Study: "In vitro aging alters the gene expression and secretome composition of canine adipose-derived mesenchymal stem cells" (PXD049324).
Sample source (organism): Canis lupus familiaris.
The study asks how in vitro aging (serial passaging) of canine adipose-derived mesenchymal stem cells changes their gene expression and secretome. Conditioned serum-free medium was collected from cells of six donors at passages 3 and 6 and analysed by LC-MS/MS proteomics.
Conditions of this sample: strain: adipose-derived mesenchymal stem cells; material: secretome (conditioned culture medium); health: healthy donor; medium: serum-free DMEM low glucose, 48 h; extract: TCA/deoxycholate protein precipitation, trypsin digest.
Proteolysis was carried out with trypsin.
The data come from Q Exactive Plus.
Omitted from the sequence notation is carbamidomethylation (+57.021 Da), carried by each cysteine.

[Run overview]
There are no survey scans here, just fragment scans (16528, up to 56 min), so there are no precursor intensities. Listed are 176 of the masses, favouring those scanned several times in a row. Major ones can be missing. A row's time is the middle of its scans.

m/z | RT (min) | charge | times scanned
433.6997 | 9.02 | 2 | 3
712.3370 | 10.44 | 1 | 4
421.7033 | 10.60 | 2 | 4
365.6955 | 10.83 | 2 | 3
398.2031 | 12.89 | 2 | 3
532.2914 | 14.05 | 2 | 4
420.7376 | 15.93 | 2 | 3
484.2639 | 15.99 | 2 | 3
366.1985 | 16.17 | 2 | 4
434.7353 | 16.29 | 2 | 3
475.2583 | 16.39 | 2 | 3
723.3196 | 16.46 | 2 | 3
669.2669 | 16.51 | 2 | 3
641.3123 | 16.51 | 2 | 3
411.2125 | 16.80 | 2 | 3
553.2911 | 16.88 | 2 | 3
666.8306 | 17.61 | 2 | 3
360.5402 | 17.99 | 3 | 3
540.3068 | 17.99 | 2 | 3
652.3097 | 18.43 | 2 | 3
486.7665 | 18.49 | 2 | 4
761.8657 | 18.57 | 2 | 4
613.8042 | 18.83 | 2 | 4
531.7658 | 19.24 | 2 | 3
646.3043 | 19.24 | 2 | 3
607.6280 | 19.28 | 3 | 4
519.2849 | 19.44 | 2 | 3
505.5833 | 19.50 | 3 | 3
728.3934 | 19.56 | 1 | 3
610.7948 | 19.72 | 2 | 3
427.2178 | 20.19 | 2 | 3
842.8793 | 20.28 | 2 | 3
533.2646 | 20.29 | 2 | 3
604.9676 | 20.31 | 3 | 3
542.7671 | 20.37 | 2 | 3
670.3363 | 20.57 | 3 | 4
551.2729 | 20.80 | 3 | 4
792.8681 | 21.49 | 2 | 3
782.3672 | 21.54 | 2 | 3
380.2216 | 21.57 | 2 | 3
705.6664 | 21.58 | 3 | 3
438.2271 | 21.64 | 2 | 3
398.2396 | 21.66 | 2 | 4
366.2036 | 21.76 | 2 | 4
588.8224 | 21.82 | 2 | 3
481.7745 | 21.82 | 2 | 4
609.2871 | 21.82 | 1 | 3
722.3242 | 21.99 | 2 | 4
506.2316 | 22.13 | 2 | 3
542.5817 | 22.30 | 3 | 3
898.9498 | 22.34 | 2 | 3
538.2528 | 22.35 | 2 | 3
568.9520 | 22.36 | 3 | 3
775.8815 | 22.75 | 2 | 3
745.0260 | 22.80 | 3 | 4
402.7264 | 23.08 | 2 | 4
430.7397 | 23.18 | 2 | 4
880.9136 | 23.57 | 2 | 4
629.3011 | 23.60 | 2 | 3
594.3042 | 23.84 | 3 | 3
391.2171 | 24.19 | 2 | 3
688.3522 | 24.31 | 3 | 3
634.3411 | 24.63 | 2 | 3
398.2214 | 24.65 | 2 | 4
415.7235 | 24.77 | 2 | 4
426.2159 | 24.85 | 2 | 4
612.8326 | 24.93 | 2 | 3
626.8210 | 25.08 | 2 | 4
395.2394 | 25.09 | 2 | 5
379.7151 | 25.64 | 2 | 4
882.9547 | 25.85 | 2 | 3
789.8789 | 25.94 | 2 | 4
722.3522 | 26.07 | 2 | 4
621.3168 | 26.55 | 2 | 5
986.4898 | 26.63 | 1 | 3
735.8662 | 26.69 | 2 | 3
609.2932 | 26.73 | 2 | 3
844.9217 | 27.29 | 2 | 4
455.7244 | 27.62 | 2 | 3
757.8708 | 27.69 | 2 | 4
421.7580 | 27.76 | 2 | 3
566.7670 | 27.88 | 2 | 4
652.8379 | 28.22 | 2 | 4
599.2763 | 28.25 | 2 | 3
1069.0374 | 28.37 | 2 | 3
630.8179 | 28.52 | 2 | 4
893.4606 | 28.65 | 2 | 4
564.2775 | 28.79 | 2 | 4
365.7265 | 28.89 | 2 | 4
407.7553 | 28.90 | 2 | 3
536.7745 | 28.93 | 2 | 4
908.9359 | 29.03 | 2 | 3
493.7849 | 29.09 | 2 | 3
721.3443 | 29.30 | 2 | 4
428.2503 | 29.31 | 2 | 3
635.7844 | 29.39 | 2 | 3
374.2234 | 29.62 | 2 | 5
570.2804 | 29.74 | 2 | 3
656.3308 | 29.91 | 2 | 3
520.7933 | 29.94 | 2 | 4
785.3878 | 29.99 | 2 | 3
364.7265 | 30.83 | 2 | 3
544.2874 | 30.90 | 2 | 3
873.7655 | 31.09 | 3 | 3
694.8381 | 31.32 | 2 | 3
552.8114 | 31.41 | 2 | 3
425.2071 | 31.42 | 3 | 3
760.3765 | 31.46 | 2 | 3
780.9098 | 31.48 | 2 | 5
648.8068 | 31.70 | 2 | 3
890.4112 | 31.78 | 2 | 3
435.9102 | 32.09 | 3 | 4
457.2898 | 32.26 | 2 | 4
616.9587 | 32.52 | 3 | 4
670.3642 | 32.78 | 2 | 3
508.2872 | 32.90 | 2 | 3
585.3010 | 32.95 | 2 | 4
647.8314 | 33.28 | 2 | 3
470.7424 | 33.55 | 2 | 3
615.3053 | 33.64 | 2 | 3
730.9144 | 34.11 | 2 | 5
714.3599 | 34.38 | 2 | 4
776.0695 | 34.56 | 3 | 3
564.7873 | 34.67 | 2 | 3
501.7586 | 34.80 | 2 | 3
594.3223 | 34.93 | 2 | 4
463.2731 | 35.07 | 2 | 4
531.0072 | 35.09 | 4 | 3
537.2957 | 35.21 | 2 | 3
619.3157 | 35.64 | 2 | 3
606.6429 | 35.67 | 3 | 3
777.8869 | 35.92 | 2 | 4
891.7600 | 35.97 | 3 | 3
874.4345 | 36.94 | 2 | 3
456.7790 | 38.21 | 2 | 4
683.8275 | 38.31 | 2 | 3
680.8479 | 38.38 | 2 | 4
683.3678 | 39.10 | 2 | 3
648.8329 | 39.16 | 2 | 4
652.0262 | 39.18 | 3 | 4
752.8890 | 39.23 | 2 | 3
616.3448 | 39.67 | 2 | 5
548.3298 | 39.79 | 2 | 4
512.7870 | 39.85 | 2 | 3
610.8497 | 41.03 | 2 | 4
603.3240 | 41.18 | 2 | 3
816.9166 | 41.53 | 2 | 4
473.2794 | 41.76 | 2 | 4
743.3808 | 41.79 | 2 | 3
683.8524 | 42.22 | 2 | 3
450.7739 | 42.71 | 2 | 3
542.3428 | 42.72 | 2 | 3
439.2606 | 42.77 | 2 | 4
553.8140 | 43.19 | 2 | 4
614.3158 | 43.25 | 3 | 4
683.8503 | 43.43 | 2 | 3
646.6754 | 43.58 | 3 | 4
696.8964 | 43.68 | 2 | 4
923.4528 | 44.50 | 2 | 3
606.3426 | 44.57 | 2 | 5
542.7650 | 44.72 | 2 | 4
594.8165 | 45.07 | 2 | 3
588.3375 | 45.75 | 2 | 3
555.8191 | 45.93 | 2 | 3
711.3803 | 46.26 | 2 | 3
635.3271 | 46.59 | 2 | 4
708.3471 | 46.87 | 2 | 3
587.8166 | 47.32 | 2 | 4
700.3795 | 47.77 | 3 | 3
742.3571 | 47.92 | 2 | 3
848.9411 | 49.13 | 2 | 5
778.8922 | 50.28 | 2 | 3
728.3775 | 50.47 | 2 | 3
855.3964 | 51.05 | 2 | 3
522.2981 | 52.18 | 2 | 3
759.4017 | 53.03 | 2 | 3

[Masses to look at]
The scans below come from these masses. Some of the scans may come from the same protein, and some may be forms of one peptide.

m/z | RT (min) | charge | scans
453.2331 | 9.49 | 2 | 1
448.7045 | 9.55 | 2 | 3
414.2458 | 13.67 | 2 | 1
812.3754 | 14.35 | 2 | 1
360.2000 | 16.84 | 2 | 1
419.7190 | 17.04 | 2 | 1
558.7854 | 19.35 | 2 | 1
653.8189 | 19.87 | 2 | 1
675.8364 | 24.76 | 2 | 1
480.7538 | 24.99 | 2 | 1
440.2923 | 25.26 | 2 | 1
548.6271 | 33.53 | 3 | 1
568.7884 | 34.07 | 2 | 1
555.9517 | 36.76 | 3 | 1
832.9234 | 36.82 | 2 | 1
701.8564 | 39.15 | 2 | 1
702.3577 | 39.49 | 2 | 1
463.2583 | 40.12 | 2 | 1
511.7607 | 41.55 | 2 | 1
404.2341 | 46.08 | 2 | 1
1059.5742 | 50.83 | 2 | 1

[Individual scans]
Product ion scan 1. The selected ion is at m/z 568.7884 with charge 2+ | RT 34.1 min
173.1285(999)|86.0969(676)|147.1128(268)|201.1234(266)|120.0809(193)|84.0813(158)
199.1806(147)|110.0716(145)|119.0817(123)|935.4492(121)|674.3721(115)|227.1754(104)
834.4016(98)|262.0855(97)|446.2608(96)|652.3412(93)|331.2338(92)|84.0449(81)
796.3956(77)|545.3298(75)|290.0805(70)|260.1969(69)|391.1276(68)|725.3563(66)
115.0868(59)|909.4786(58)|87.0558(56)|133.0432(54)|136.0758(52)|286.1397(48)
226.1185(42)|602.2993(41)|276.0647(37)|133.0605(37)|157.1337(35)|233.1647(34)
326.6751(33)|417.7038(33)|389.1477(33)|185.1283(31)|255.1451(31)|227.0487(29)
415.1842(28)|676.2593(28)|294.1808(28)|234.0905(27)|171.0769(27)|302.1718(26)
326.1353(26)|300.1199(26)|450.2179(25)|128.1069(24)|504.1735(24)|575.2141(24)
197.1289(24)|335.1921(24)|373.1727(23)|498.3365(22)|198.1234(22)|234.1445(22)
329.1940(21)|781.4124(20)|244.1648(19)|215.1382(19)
Rank 1: unknown

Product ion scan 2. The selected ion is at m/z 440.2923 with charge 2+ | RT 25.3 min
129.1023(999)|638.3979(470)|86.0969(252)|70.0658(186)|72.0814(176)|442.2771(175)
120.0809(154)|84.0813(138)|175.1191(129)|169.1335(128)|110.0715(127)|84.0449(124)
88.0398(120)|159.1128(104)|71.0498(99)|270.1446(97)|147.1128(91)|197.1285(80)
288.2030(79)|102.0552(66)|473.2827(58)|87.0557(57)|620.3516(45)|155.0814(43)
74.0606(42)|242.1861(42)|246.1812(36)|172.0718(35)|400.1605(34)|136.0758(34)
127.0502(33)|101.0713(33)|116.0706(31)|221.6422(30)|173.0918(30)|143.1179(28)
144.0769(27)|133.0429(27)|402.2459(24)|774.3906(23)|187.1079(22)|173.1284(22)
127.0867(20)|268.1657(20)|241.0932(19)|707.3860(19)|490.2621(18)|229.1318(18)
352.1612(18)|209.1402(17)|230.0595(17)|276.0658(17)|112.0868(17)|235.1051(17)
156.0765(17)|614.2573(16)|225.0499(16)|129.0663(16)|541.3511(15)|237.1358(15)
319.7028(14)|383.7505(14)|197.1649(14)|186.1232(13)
Rank 1: LKPVPVAR 0.95
Protein: Macrophage-capping protein (A0A8C0RYB0)
Explained peaks: 175.12 is y1 | 442.28 is y4 | 221.64 is y4++ | 541.35 is y5 | 638.40 is y6 | 319.70 is y6++ | 383.75 is y7++ | 242.19 is b2 | 229.13 is y2-NH3 | 268.17 is internal PVA | 70.07 is immonium P | 72.08 is immonium V | 84.08 is immonium K-NH3 | 86.10 is immonium L/I | 112.09 is immonium R-NH3

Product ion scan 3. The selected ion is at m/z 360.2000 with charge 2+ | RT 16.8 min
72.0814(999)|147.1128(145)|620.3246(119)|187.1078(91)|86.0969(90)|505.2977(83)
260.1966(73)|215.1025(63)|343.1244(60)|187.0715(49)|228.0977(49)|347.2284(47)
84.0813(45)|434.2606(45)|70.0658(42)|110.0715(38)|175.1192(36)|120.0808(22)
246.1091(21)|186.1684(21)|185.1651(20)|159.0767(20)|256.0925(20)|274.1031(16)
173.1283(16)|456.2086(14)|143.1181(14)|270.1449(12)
Rank 1: VDASSLK 0.99
Protein: Decorin (DCN, Q29393)
Explained peaks: 147.11 is y1 | 260.20 is y2 | 347.23 is y3 | 434.26 is y4 | 505.30 is y5 | 620.32 is y6 | 215.10 is b2 | 187.11 is a2 | 159.08 is internal AS | 187.07 is internal DA | 228.10 is internal ASS-H2O | 246.11 is internal ASS | 256.09 is internal DAS-H2O | 274.10 is internal DAS | 72.08 is immonium V | 84.08 is immonium K-NH3 | 86.10 is immonium L/I

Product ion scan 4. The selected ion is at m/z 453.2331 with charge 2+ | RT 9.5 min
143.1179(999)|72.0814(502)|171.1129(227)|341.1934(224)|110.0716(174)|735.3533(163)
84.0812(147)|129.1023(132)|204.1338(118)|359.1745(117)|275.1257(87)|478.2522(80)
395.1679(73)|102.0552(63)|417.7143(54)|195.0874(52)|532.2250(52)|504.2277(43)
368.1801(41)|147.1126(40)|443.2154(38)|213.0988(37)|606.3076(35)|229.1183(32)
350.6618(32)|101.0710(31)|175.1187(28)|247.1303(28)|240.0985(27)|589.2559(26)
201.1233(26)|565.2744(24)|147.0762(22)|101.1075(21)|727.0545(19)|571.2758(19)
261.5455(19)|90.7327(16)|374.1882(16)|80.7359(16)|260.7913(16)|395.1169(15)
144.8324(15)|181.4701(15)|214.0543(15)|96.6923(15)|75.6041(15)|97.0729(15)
Rank 1: AVEQHHGK 0.99
Protein: Thioredoxin domain-containing protein 17 (A0A8C0PSJ2)
Explained peaks: 147.11 is y1 | 204.13 is y2 | 341.19 is y3 | 478.25 is y4 | 606.31 is y5 | 735.35 is y6 | 368.18 is y6++ | 417.71 is y7++ | 171.11 is b2 | 565.27 is b5 | 129.10 is y1-H2O | 359.17 is y6-H2O++ | 143.12 is a2 | 195.09 is internal HG | 201.12 is internal VE-CO | 229.12 is internal VE | 247.13 is internal HH-CO | 275.13 is internal HH | 395.17 is internal EQH | 532.23 is internal EQHH | 72.08 is immonium V | 84.08 is immonium K-NH3 | 101.07 is immonium Q | 101.11 is immonium K | 102.06 is immonium E | 110.07 is immonium H

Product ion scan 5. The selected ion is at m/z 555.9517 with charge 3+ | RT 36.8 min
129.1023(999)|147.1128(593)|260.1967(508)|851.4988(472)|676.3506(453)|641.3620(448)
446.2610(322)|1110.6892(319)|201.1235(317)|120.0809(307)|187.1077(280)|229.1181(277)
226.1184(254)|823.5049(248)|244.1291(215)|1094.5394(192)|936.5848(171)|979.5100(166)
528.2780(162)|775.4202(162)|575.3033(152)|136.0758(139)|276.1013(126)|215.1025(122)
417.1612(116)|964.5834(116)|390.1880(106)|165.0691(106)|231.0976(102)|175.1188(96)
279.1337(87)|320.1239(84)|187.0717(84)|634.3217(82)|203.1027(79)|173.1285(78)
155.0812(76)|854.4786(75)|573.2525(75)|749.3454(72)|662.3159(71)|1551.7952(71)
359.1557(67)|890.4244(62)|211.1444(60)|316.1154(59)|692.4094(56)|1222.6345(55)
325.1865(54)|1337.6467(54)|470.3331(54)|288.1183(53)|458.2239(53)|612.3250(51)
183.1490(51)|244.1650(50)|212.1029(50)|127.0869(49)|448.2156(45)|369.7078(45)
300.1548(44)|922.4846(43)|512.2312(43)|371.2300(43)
Rank 1: IDVDKDGFVTEGELK at M+1 0.99
Protein: a variant or close relative of Calumenin (CALU, A0A8P0P795)
Explained peaks: 147.11 is y1 | 260.20 is y2 | 446.26 is y4 | 575.30 is y5 | 676.35 is y6 | 775.42 is y7 | 922.48 is y8 | 979.51 is y9 | 1094.54 is y10 | 1222.63 is y11 | 1337.65 is y12 | 229.12 is b2 | 890.42 is b8 | 129.10 is y1-H2O | 371.23 is y3-H2O | 201.12 is a2 | 288.12 is internal TEG | 300.15 is internal GEL | 316.12 is internal EGE | 320.12 is internal DGF | 359.16 is internal DKD | 417.16 is internal TEGE | 448.22 is internal KDGF | 458.22 is internal DVDK | 120.08 is immonium F

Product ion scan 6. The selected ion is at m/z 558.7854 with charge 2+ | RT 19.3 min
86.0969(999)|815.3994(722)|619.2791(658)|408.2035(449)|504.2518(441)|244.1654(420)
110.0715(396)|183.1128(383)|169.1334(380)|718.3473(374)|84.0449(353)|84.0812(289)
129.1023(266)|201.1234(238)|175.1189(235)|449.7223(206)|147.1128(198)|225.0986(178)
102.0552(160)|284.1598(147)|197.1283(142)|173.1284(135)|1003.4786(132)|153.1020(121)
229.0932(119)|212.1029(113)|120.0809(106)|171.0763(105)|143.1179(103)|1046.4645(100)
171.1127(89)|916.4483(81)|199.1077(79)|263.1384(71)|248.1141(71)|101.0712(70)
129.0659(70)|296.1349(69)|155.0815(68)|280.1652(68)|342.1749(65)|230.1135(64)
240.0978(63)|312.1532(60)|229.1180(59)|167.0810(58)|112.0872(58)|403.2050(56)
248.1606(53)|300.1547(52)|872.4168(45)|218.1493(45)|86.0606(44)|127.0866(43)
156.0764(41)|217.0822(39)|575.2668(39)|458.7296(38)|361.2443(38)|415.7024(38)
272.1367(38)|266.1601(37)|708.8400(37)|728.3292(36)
Rank 1: ISTPVDTNNR 0.99
Protein: T-complex protein 1 subunit gamma (CCT3, A0A8C0T730)
Explained peaks: 175.12 is y1 | 403.21 is y3 | 504.25 is y4 | 619.28 is y5 | 718.35 is y6 | 815.40 is y7 | 408.20 is y7++ | 916.45 is y8 | 458.73 is y8++ | 1003.48 is y9 | 201.12 is b2 | 272.14 is y2-NH3 | 449.72 is y8-H2O++ | 183.11 is b2-H2O | 284.16 is b3-H2O | 173.13 is a2 | 169.13 is internal PV-CO | 171.11 is internal TP-CO | 197.13 is internal PV | 199.11 is internal TP | 217.08 is internal DT | 229.09 is internal NN | 312.15 is internal PVD | 86.10 is immonium L/I | 112.09 is immonium R-NH3

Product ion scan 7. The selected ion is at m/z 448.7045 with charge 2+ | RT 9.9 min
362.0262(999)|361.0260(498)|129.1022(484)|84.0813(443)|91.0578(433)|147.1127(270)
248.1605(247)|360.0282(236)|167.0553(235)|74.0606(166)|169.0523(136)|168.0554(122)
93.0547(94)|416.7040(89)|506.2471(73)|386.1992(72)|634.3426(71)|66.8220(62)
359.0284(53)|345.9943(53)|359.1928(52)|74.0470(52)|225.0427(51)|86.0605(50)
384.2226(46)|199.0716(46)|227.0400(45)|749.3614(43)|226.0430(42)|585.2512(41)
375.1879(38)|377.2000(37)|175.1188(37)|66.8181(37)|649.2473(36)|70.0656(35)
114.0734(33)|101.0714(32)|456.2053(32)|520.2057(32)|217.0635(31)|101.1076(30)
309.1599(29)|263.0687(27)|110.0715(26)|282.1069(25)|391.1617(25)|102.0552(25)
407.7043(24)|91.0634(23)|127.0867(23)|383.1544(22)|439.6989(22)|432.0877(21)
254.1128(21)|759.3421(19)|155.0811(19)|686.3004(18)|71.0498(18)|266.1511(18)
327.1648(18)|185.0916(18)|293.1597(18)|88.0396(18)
Rank 1: M[Oxidation]DKEETK 0.99
Protein: Calumenin (CALU, A0A8P0P795)
Explained peaks: 147.11 is y1 | 248.16 is y2 | 377.20 is y3 | 506.25 is y4 | 634.34 is y5 | 749.36 is y6 | 375.19 is y6++ | 263.07 is b2 | 391.16 is b3 | 520.21 is b4 | 649.25 is b5 | 129.10 is y1-H2O | 359.19 is y3-H2O | 309.16 is y5-NH3++ | 199.07 is b2-CH4SO | 327.16 is b3-CH4SO | 456.21 is b4-CH4SO | 585.25 is b5-CH4SO | 686.30 is b6-CH4SO | 416.70 is prec-CH4SO++ | 439.70 is prec-H2O++ | 74.06 is immonium T | 84.08 is immonium K-NH3 | 88.04 is immonium D | 101.11 is immonium K | 102.06 is immonium E

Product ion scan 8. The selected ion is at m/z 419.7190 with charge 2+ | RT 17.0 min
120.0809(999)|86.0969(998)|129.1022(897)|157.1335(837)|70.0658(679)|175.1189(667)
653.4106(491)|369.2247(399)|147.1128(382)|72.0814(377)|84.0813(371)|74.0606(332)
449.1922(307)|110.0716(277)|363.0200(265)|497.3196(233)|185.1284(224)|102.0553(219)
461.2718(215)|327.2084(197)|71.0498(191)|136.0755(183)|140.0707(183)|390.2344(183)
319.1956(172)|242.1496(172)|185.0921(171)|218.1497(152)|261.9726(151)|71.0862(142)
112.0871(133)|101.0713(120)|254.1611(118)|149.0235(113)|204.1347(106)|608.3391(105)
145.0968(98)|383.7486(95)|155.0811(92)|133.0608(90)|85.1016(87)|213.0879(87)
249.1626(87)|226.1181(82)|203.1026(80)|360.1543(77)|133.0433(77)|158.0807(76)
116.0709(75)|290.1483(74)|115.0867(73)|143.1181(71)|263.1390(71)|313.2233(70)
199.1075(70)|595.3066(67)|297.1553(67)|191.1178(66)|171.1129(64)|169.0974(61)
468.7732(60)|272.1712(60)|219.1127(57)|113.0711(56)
Rank 1: ETFAATAK 0.99
Protein: Aminopeptidase B (RNPEP, A0A8C0LWF7)
Explained peaks: 147.11 is y1 | 218.15 is y2 | 319.20 is y3 | 390.23 is y4 | 461.27 is y5 | 608.34 is y6 | 129.10 is y1-H2O | 213.09 is b2-H2O | 360.15 is b3-H2O | 102.06 is a1 | 203.10 is a2 | 74.06 is immonium T | 84.08 is immonium K-NH3 | 120.08 is immonium F
Likely interfering peptide: AIGVKPPR (2+), giving 175.12 is y1 | 185.13 is b2 | 242.15 is b3 | 272.17 is y2 | 369.22 is y3 | 497.32 is y4 | 653.41 is y6

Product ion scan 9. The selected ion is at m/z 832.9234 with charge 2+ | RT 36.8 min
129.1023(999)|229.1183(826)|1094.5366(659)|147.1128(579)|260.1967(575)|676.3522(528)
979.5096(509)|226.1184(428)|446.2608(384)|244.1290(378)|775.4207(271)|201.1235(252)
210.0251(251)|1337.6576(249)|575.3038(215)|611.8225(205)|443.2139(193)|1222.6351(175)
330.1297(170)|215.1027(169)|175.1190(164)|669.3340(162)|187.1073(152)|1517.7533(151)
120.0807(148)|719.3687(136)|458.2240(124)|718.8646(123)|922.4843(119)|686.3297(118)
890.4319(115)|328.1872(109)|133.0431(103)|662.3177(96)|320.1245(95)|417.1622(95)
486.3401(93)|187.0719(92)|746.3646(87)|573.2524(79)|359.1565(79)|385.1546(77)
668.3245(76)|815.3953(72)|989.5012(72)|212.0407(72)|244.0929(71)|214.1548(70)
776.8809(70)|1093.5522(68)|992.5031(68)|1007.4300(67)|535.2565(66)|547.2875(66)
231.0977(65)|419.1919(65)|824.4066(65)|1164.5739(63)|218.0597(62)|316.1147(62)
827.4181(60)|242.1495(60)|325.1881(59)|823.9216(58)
Rank 1: IDVDKDGFVTEGELK 0.99
Protein: a variant or close relative of Calumenin (CALU, A0A8P0P795)
Explained peaks: 147.11 is y1 | 260.20 is y2 | 446.26 is y4 | 575.30 is y5 | 676.35 is y6 | 775.42 is y7 | 922.48 is y8 | 979.51 is y9 | 1094.54 is y10 | 1222.64 is y11 | 611.82 is y11++ | 1337.66 is y12 | 669.33 is y12++ | 718.86 is y13++ | 229.12 is b2 | 328.19 is b3 | 443.21 is b4 | 686.33 is b6 | 890.43 is b8 | 989.50 is b9 | 129.10 is y1-H2O | 668.32 is b6-H2O | 201.12 is a2 | 823.92 is prec-H2O++ | 824.41 is prec-NH3++ | 187.07 is internal EG | 187.11 is internal DV-CO | 215.10 is internal DV | 231.10 is internal TE | 244.13 is internal DK | 316.11 is internal EGE | 320.12 is internal DGF | 330.13 is internal DVD | 359.16 is internal DKD | 417.16 is internal TEGE | 419.19 is internal DGFV | 458.22 is internal DVDK | 120.08 is immonium F | 719.37 is y13++ isotope

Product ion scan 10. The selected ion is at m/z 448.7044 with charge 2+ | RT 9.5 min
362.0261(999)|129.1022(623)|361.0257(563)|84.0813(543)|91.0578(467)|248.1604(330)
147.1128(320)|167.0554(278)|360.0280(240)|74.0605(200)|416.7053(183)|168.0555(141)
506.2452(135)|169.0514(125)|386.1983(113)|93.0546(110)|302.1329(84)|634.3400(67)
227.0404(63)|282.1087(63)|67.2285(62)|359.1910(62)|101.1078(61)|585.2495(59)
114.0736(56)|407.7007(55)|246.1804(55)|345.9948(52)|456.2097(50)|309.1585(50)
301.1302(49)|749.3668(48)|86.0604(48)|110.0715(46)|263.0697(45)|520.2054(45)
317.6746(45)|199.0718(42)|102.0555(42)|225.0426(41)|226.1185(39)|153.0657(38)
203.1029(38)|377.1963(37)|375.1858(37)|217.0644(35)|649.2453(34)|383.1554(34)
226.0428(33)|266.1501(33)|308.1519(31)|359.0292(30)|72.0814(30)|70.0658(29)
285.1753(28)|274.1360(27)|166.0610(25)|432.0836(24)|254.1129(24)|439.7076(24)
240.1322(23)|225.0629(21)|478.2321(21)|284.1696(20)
The same precursor as scan 7 and at about the same time. Recurring here: scan 7's b4, b5, y1, y2, y4, y5, y6 and y6++.
Rank 1: M[Oxidation]DKEETK 0.99
Protein: Calumenin (CALU, A0A8P0P795)
Explained peaks: 147.11 is y1 | 248.16 is y2 | 506.25 is y4 | 634.34 is y5 | 317.67 is y5++ | 749.37 is y6 | 375.19 is y6++ | 263.07 is b2 | 520.21 is b4 | 649.25 is b5 | 129.10 is y1-H2O | 359.19 is y3-H2O | 309.16 is y5-NH3++ | 199.07 is b2-CH4SO | 456.21 is b4-CH4SO | 585.25 is b5-CH4SO | 416.71 is prec-CH4SO++ | 74.06 is immonium T | 84.08 is immonium K-NH3 | 101.11 is immonium K | 102.06 is immonium E

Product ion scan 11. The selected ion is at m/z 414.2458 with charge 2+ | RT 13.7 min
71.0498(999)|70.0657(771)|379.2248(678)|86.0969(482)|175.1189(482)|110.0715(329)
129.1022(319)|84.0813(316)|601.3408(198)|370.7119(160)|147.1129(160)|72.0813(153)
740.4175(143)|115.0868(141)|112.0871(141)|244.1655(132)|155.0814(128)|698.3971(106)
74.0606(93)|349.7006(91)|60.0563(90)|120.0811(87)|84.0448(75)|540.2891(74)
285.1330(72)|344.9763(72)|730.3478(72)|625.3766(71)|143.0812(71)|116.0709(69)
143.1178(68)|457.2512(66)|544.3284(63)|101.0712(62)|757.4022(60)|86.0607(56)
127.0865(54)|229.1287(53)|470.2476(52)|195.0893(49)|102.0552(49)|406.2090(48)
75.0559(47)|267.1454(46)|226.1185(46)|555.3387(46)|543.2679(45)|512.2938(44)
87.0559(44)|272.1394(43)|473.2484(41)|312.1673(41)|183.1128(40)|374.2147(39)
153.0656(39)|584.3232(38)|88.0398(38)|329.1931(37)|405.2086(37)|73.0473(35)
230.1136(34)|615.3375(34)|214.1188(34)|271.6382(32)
Rank 1: no peptide assigned

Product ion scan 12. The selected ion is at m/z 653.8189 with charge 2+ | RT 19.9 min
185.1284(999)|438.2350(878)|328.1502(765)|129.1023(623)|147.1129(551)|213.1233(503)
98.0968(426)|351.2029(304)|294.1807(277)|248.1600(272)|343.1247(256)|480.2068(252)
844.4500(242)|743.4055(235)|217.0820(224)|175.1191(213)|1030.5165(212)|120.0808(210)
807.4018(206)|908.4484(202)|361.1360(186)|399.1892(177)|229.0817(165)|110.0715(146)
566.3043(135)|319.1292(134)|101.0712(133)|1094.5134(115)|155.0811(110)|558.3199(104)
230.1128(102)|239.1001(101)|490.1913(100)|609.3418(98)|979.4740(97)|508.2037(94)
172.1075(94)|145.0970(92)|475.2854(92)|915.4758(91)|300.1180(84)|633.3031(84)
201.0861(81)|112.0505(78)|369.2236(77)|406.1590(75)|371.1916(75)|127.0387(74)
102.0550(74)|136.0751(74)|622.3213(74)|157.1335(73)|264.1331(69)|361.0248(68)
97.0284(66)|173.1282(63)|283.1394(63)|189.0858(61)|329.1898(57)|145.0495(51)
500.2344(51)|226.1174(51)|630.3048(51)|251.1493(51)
Rank 1: [Delta:H(2)C(2)]-VSDATGQM[Oxidation]NLTK 0.90
Protein: Macrophage-capping protein (A0A8C0RYB0)
Explained peaks: 147.11 is y1 | 248.16 is y2 | 475.29 is y4 | 622.32 is y5 | 807.40 is y7 | 908.45 is y8 | 1094.51 is y10 | 213.12 is b2 | 328.15 is b3 | 399.19 is b4 | 500.23 is b5 | 129.10 is y1-H2O | 558.32 is y5-CH4SO | 743.41 is y7-CH4SO | 844.45 is y8-CH4SO | 1030.52 is y10-CH4SO | 98.10 is a1 | 185.13 is a2 | 371.19 is a4 | 230.11 is internal ATG | 101.07 is immonium Q

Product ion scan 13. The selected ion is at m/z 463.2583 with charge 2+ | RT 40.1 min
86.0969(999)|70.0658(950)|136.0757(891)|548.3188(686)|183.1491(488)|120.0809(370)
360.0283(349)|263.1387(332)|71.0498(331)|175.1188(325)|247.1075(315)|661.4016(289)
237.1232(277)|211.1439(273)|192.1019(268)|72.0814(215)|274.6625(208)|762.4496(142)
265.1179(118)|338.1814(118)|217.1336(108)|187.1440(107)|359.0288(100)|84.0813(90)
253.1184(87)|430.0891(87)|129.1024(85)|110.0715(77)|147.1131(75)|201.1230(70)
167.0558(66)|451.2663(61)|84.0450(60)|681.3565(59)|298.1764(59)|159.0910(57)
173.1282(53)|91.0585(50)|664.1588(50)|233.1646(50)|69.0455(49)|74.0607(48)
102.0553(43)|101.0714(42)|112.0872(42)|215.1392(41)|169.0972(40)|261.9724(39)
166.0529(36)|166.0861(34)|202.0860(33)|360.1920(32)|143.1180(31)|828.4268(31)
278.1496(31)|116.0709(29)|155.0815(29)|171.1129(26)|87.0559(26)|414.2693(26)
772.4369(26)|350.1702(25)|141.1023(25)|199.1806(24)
Rank 1: YTLPLYR 0.90
Protein: Aminopeptidase B (RNPEP, A0A8C0LWF7)
Explained peaks: 175.12 is y1 | 338.18 is y2 | 451.27 is y3 | 548.32 is y4 | 274.66 is y4++ | 661.40 is y5 | 762.45 is y6 | 265.12 is b2 | 247.11 is b2-H2O | 360.19 is b3-H2O | 237.12 is a2 | 183.15 is internal LP-CO | 187.14 is internal TL-CO | 211.14 is internal LP | 215.14 is internal TL | 70.07 is immonium P | 74.06 is immonium T | 86.10 is immonium L/I | 112.09 is immonium R-NH3 | 136.08 is immonium Y

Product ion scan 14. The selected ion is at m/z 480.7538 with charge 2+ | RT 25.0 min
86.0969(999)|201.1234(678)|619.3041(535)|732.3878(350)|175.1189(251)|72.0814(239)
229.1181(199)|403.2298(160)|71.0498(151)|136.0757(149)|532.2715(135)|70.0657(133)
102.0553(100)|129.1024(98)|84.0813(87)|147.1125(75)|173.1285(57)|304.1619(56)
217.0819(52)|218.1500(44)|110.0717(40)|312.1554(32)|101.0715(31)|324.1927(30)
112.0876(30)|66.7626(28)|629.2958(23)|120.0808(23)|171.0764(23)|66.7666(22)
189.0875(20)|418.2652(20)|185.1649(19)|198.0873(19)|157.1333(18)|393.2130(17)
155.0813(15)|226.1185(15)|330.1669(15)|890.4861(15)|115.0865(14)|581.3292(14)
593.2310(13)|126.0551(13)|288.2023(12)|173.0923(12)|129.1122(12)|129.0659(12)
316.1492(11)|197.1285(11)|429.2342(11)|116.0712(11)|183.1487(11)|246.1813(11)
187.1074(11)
Rank 1: EVLSEVER 0.99
Protein: T-complex protein 1 subunit gamma (CCT3, A0A8C0T730)
Explained peaks: 175.12 is y1 | 304.16 is y2 | 403.23 is y3 | 532.27 is y4 | 619.30 is y5 | 732.39 is y6 | 229.12 is b2 | 429.23 is b4 | 324.19 is b3-H2O | 102.06 is a1 | 201.12 is a2 | 189.09 is internal SE-CO | 217.08 is internal SE | 312.16 is internal LSE-H2O | 316.15 is internal SEV | 330.17 is internal LSE | 72.08 is immonium V | 86.10 is immonium L/I | 112.09 is immonium R-NH3 | 129.11 is immonium R

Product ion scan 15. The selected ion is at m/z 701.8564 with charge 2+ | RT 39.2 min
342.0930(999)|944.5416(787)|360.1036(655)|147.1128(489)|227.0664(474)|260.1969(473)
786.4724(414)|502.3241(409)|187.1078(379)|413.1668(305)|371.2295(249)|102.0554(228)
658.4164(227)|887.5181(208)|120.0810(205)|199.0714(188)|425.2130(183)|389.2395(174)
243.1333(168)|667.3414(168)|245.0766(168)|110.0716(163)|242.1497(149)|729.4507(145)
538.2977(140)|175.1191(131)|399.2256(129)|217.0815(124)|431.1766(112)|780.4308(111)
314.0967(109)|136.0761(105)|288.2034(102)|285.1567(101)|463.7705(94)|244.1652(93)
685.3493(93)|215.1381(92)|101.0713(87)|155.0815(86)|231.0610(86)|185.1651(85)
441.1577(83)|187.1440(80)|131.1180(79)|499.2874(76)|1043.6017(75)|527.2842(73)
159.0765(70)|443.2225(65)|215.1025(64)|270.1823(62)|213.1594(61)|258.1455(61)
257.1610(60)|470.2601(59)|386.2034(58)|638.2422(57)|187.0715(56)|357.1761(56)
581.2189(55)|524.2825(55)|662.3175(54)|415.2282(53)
Rank 1: EDDVGTGAGVLEIK 0.99
Protein: T-complex protein 1 subunit gamma (CCT3, A0A8C0T730)
Explained peaks: 147.11 is y1 | 260.20 is y2 | 389.24 is y3 | 502.32 is y4 | 658.42 is y6 | 729.45 is y7 | 786.47 is y8 | 887.52 is y9 | 944.54 is y10 | 1043.60 is y11 | 245.08 is b2 | 360.10 is b3 | 371.23 is y3-H2O | 463.77 is y10-H2O++ | 227.07 is b2-H2O | 342.09 is b3-H2O | 441.16 is b4-H2O | 102.06 is a1 | 217.08 is a2 | 159.08 is internal GT | 185.17 is internal VL-CO | 187.11 is internal DV-CO | 213.16 is internal VL | 215.10 is internal DV | 215.14 is internal LE-CO | 231.06 is internal DD | 243.13 is internal LE | 258.15 is internal VGT | 270.18 is internal GVL | 285.16 is internal GAGV | 399.23 is internal GVLE

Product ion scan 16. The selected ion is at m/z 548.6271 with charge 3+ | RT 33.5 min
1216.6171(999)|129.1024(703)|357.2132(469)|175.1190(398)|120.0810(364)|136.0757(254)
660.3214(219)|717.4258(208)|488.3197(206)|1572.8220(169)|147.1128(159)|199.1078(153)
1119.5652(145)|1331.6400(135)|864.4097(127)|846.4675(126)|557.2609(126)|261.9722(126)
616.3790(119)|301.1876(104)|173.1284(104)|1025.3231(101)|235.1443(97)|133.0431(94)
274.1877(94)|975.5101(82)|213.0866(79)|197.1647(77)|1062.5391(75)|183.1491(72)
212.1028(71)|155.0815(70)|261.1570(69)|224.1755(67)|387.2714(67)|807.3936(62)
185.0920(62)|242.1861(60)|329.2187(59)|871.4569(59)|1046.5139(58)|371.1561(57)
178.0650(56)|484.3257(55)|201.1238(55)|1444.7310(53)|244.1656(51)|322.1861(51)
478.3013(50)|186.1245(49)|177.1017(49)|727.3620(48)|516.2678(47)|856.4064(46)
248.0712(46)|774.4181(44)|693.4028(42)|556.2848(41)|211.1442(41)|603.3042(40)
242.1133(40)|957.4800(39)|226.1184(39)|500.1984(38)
Rank 1: QVLQEPDFAQSLLR 0.60
Protein: Frizzled-3 (FZD3, A0A8C0Z036), if the peptide is right
Explained peaks: 175.12 is y1 | 488.32 is y4 | 616.38 is y5 | 957.48 is b8 | 120.08 is immonium F

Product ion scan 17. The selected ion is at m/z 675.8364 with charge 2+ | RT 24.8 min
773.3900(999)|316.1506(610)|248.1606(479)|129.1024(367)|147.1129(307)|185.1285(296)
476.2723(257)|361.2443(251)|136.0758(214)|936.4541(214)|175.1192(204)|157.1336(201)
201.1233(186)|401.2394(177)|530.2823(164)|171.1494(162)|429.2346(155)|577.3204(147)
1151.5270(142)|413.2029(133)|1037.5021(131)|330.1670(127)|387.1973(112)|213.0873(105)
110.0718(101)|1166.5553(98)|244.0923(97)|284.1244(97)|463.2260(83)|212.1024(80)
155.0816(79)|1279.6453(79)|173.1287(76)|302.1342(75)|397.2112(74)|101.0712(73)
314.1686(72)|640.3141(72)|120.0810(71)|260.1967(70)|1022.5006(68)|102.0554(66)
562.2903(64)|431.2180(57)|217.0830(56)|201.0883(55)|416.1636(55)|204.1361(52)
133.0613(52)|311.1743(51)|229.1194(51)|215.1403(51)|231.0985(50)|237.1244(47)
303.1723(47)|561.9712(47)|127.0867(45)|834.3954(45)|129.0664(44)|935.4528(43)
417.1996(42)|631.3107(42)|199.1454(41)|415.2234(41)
Rank 1: LAETYPNVSNSR 0.99
Protein: Aminopeptidase B (RNPEP, A0A8C0LWF7)
Explained peaks: 175.12 is y1 | 463.23 is y4 | 562.29 is y5 | 773.39 is y7 | 387.20 is y7++ | 936.45 is y8 | 1037.50 is y9 | 185.13 is b2 | 314.17 is b3 | 415.22 is b4 | 397.21 is b4-H2O | 157.13 is a2 | 284.12 is internal AET-H2O | 302.13 is internal AET | 311.17 is internal PNV | 102.06 is immonium E | 136.08 is immonium Y

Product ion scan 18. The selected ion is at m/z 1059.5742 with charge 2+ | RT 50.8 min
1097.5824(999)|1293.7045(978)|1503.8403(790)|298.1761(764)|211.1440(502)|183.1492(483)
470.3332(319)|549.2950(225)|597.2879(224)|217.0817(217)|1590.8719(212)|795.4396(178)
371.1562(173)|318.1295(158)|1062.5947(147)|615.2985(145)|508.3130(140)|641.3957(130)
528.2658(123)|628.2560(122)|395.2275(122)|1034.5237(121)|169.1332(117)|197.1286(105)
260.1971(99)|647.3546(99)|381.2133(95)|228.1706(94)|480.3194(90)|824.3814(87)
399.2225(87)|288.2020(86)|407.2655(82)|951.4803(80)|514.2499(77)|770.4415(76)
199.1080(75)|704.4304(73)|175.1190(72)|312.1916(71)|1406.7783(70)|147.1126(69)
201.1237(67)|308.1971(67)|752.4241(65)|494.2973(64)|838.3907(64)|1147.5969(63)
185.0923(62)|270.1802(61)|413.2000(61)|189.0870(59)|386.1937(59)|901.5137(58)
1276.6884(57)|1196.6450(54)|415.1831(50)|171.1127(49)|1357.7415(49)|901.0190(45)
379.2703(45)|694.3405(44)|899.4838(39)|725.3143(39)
Rank 1: SETPLSPLPVPTEEGNPLLK 0.99
Protein: Amino acid transporter (SLC1A5, K7ZSN9)
Explained peaks: 147.11 is y1 | 260.20 is y2 | 470.33 is y4 | 641.40 is y6 | 770.44 is y7 | 899.48 is y8 | 1097.58 is y10 | 549.30 is y10++ | 1196.65 is y11 | 1293.70 is y12 | 647.35 is y12++ | 1406.78 is y13 | 1503.84 is y14 | 752.42 is y14++ | 1590.87 is y15 | 217.08 is b2 | 318.13 is b3 | 415.18 is b4 | 528.27 is b5 | 615.30 is b6 | 1276.69 is y12-NH3 | 597.29 is b6-H2O | 694.34 is b7-H2O | 189.09 is a2 | 169.13 is internal PV-CO | 171.11 is internal TP-CO | 183.15 is internal PL-CO | 185.09 is internal SP | 197.13 is internal PV | 199.11 is internal TP | 201.12 is internal LS | 211.14 is internal PL | 298.18 is internal PLS | 308.20 is internal PLP | 312.19 is internal TPL | 395.23 is internal PLSP | 399.22 is internal TPLS | 407.27 is internal PLPV | 508.31 is internal PLSPL | 628.26 is internal PTEEGN

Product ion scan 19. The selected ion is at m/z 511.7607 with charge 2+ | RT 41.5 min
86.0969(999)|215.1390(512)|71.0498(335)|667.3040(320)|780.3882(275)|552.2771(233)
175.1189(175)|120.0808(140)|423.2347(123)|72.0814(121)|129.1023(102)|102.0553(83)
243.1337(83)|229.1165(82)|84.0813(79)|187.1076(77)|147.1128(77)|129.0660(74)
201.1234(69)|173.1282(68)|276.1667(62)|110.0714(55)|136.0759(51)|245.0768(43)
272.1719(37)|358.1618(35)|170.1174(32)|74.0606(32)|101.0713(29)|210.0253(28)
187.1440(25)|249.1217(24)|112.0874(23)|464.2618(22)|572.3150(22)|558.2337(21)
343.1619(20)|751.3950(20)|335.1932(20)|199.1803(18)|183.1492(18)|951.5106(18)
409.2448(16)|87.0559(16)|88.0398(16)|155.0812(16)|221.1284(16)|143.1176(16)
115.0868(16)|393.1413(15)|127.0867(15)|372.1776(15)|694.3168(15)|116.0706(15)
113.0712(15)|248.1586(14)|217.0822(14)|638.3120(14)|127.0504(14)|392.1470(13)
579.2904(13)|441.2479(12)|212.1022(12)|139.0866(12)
Rank 1: EILDEFTR 0.99
Protein: 4-trimethylaminobutyraldehyde dehydrogenase (A0A8C0SYE4)
Explained peaks: 175.12 is y1 | 276.17 is y2 | 423.23 is y3 | 552.28 is y4 | 667.30 is y5 | 780.39 is y6 | 243.13 is b2 | 102.06 is a1 | 215.14 is a2 | 201.12 is internal LD-CO | 217.08 is internal DE-CO | 221.13 is internal FT-CO | 229.12 is internal LD | 245.08 is internal DE | 249.12 is internal FT | 358.16 is internal LDE | 392.15 is internal DEF | 74.06 is immonium T | 86.10 is immonium L/I | 88.04 is immonium D | 112.09 is immonium R-NH3 | 120.08 is immonium F

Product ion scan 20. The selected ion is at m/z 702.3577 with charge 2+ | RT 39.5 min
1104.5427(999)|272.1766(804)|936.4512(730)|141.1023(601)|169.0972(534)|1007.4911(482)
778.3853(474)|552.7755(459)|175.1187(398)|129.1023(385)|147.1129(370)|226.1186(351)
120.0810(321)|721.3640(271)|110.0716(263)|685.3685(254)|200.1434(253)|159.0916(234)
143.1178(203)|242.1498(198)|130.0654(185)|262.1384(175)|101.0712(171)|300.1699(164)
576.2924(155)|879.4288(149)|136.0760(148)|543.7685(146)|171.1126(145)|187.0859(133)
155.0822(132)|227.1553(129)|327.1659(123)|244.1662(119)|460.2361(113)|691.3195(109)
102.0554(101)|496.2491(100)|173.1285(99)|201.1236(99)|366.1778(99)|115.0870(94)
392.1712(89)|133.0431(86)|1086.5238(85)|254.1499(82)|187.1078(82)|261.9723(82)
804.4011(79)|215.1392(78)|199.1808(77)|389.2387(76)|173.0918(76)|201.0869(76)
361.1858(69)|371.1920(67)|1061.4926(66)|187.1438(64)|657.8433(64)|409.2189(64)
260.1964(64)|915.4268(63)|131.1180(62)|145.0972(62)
Rank 1: WLPAGTGPQSFSR 0.99
Protein: Vasodilator-stimulated phosphoprotein (VASP, P50551)
Explained peaks: 175.12 is y1 | 409.22 is y3 | 496.25 is y4 | 721.36 is y6 | 361.19 is y6++ | 778.39 is y7 | 879.43 is y8 | 936.45 is y9 | 1007.49 is y10 | 1104.54 is y11 | 552.78 is y11++ | 300.17 is b2 | 1086.52 is y11-H2O | 543.77 is y11-H2O++ | 272.18 is a2 | 141.10 is internal PA-CO | 155.08 is internal GP | 169.10 is internal PA | 226.12 is internal PQ | 327.17 is internal PAGT | 101.07 is immonium Q | 120.08 is immonium F | 159.09 is immonium W

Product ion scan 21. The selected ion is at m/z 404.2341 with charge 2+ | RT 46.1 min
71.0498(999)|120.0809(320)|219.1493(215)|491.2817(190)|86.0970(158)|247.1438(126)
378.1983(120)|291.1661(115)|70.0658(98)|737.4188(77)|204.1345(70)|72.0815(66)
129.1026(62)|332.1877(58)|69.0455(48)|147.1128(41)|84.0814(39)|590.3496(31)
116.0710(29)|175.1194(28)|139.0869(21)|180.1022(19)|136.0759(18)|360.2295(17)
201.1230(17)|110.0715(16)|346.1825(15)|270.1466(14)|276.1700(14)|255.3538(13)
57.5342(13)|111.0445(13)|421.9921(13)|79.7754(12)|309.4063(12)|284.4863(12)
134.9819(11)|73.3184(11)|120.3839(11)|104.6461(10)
Rank 1: no peptide assigned

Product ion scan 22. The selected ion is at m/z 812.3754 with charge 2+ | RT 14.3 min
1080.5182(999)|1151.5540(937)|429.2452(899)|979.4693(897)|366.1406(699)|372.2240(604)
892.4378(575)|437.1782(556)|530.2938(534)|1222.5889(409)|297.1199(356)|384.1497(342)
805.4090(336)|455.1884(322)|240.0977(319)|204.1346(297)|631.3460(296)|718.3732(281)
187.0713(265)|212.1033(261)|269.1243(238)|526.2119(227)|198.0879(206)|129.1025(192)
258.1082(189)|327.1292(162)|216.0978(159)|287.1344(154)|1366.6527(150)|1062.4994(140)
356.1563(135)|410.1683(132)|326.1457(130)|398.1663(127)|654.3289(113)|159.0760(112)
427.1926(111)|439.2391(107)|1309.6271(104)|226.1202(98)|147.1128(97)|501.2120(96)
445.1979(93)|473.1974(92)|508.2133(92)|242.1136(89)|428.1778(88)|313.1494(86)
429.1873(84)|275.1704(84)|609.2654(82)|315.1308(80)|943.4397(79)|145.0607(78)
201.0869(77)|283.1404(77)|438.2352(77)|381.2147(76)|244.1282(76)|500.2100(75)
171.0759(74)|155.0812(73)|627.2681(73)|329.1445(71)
Rank 1: EGAGSAATSSSSTTGPAGK 0.99
Protein: Eukaryotic translation initiation factor 3 subunit H (EIF3H, A0A8C0RCF2)
Explained peaks: 147.11 is y1 | 204.13 is y2 | 275.17 is y3 | 372.22 is y4 | 429.25 is y5 | 530.29 is y6 | 631.35 is y7 | 718.37 is y8 | 805.41 is y9 | 892.44 is y10 | 979.47 is y11 | 1080.52 is y12 | 1151.55 is y13 | 1222.59 is y14 | 1309.63 is y15 | 1366.65 is y16 | 187.07 is b2 | 258.11 is b3 | 315.13 is b4 | 473.20 is b6 | 129.10 is y1-H2O | 1062.50 is y12-H2O | 240.10 is b3-H2O | 297.12 is b4-H2O | 384.15 is b5-H2O | 455.19 is b6-H2O | 627.27 is b8-H2O | 159.08 is a2 | 287.13 is a4 | 145.06 is internal GS | 155.08 is internal GP | 198.09 is internal AGS-H2O | 216.10 is internal AGS | 226.12 is internal GPA | 244.13 is internal AAT | 283.14 is internal GPAG

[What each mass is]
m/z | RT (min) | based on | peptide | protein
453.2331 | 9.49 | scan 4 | AVEQHHGK | Thioredoxin domain-containing protein 17 (A0A8C0PSJ2)
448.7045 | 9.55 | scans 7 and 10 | M[Oxidation]DKEETK | CALU
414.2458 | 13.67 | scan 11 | not assigned | -
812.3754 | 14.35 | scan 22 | EGAGSAATSSSSTTGPAGK | EIF3H
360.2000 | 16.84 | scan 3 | VDASSLK | DCN
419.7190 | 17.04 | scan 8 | ETFAATAK | RNPEP
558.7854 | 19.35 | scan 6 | ISTPVDTNNR | CCT3
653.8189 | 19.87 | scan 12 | [Delta:H(2)C(2)]-VSDATGQM[Oxidation]NLTK | Macrophage-capping protein (A0A8C0RYB0)
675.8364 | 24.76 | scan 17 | LAETYPNVSNSR | RNPEP
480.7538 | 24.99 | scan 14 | EVLSEVER | CCT3
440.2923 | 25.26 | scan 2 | LKPVPVAR | Macrophage-capping protein (A0A8C0RYB0)
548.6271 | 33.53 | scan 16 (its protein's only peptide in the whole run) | QVLQEPDFAQSLLR (uncertain) | FZD3, if the peptide is right (rests on one peptide)
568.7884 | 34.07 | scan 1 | not assigned | -
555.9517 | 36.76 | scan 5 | IDVDKDGFVTEGELK at M+1 | a variant or close relative of CALU
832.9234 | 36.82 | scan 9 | IDVDKDGFVTEGELK | a variant or close relative of CALU
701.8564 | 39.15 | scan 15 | EDDVGTGAGVLEIK | CCT3
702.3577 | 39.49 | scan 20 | WLPAGTGPQSFSR | VASP
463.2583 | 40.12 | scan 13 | YTLPLYR | RNPEP
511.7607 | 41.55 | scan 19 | EILDEFTR | 4-trimethylaminobutyraldehyde dehydrogenase (A0A8C0SYE4)
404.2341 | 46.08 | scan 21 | not assigned | -
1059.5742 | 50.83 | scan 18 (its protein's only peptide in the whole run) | SETPLSPLPVPTEEGNPLLK | SLC1A5 (rests on one peptide)

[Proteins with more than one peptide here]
- Scans 2 and 12: 2 peptides of Macrophage-capping protein (A0A8C0RYB0). These scans cover residues 100-107 and 352-363 of its 446 residues.
- Scans 5, 7, 9 and 10: 2 peptides of Calumenin (CALU, A0A8P0P795) or of its close relatives.
- Scans 6, 14 and 15: 3 peptides of T-complex protein 1 subunit gamma (CCT3, A0A8C0T730). These scans cover residues 140-149, 340-353 and 382-389 of its 545 residues.
- Scans 8, 13 and 17: 3 peptides of Aminopeptidase B (RNPEP, A0A8C0LWF7). These scans cover residues 556-567, 603-609 and 624-631 of its 650 residues.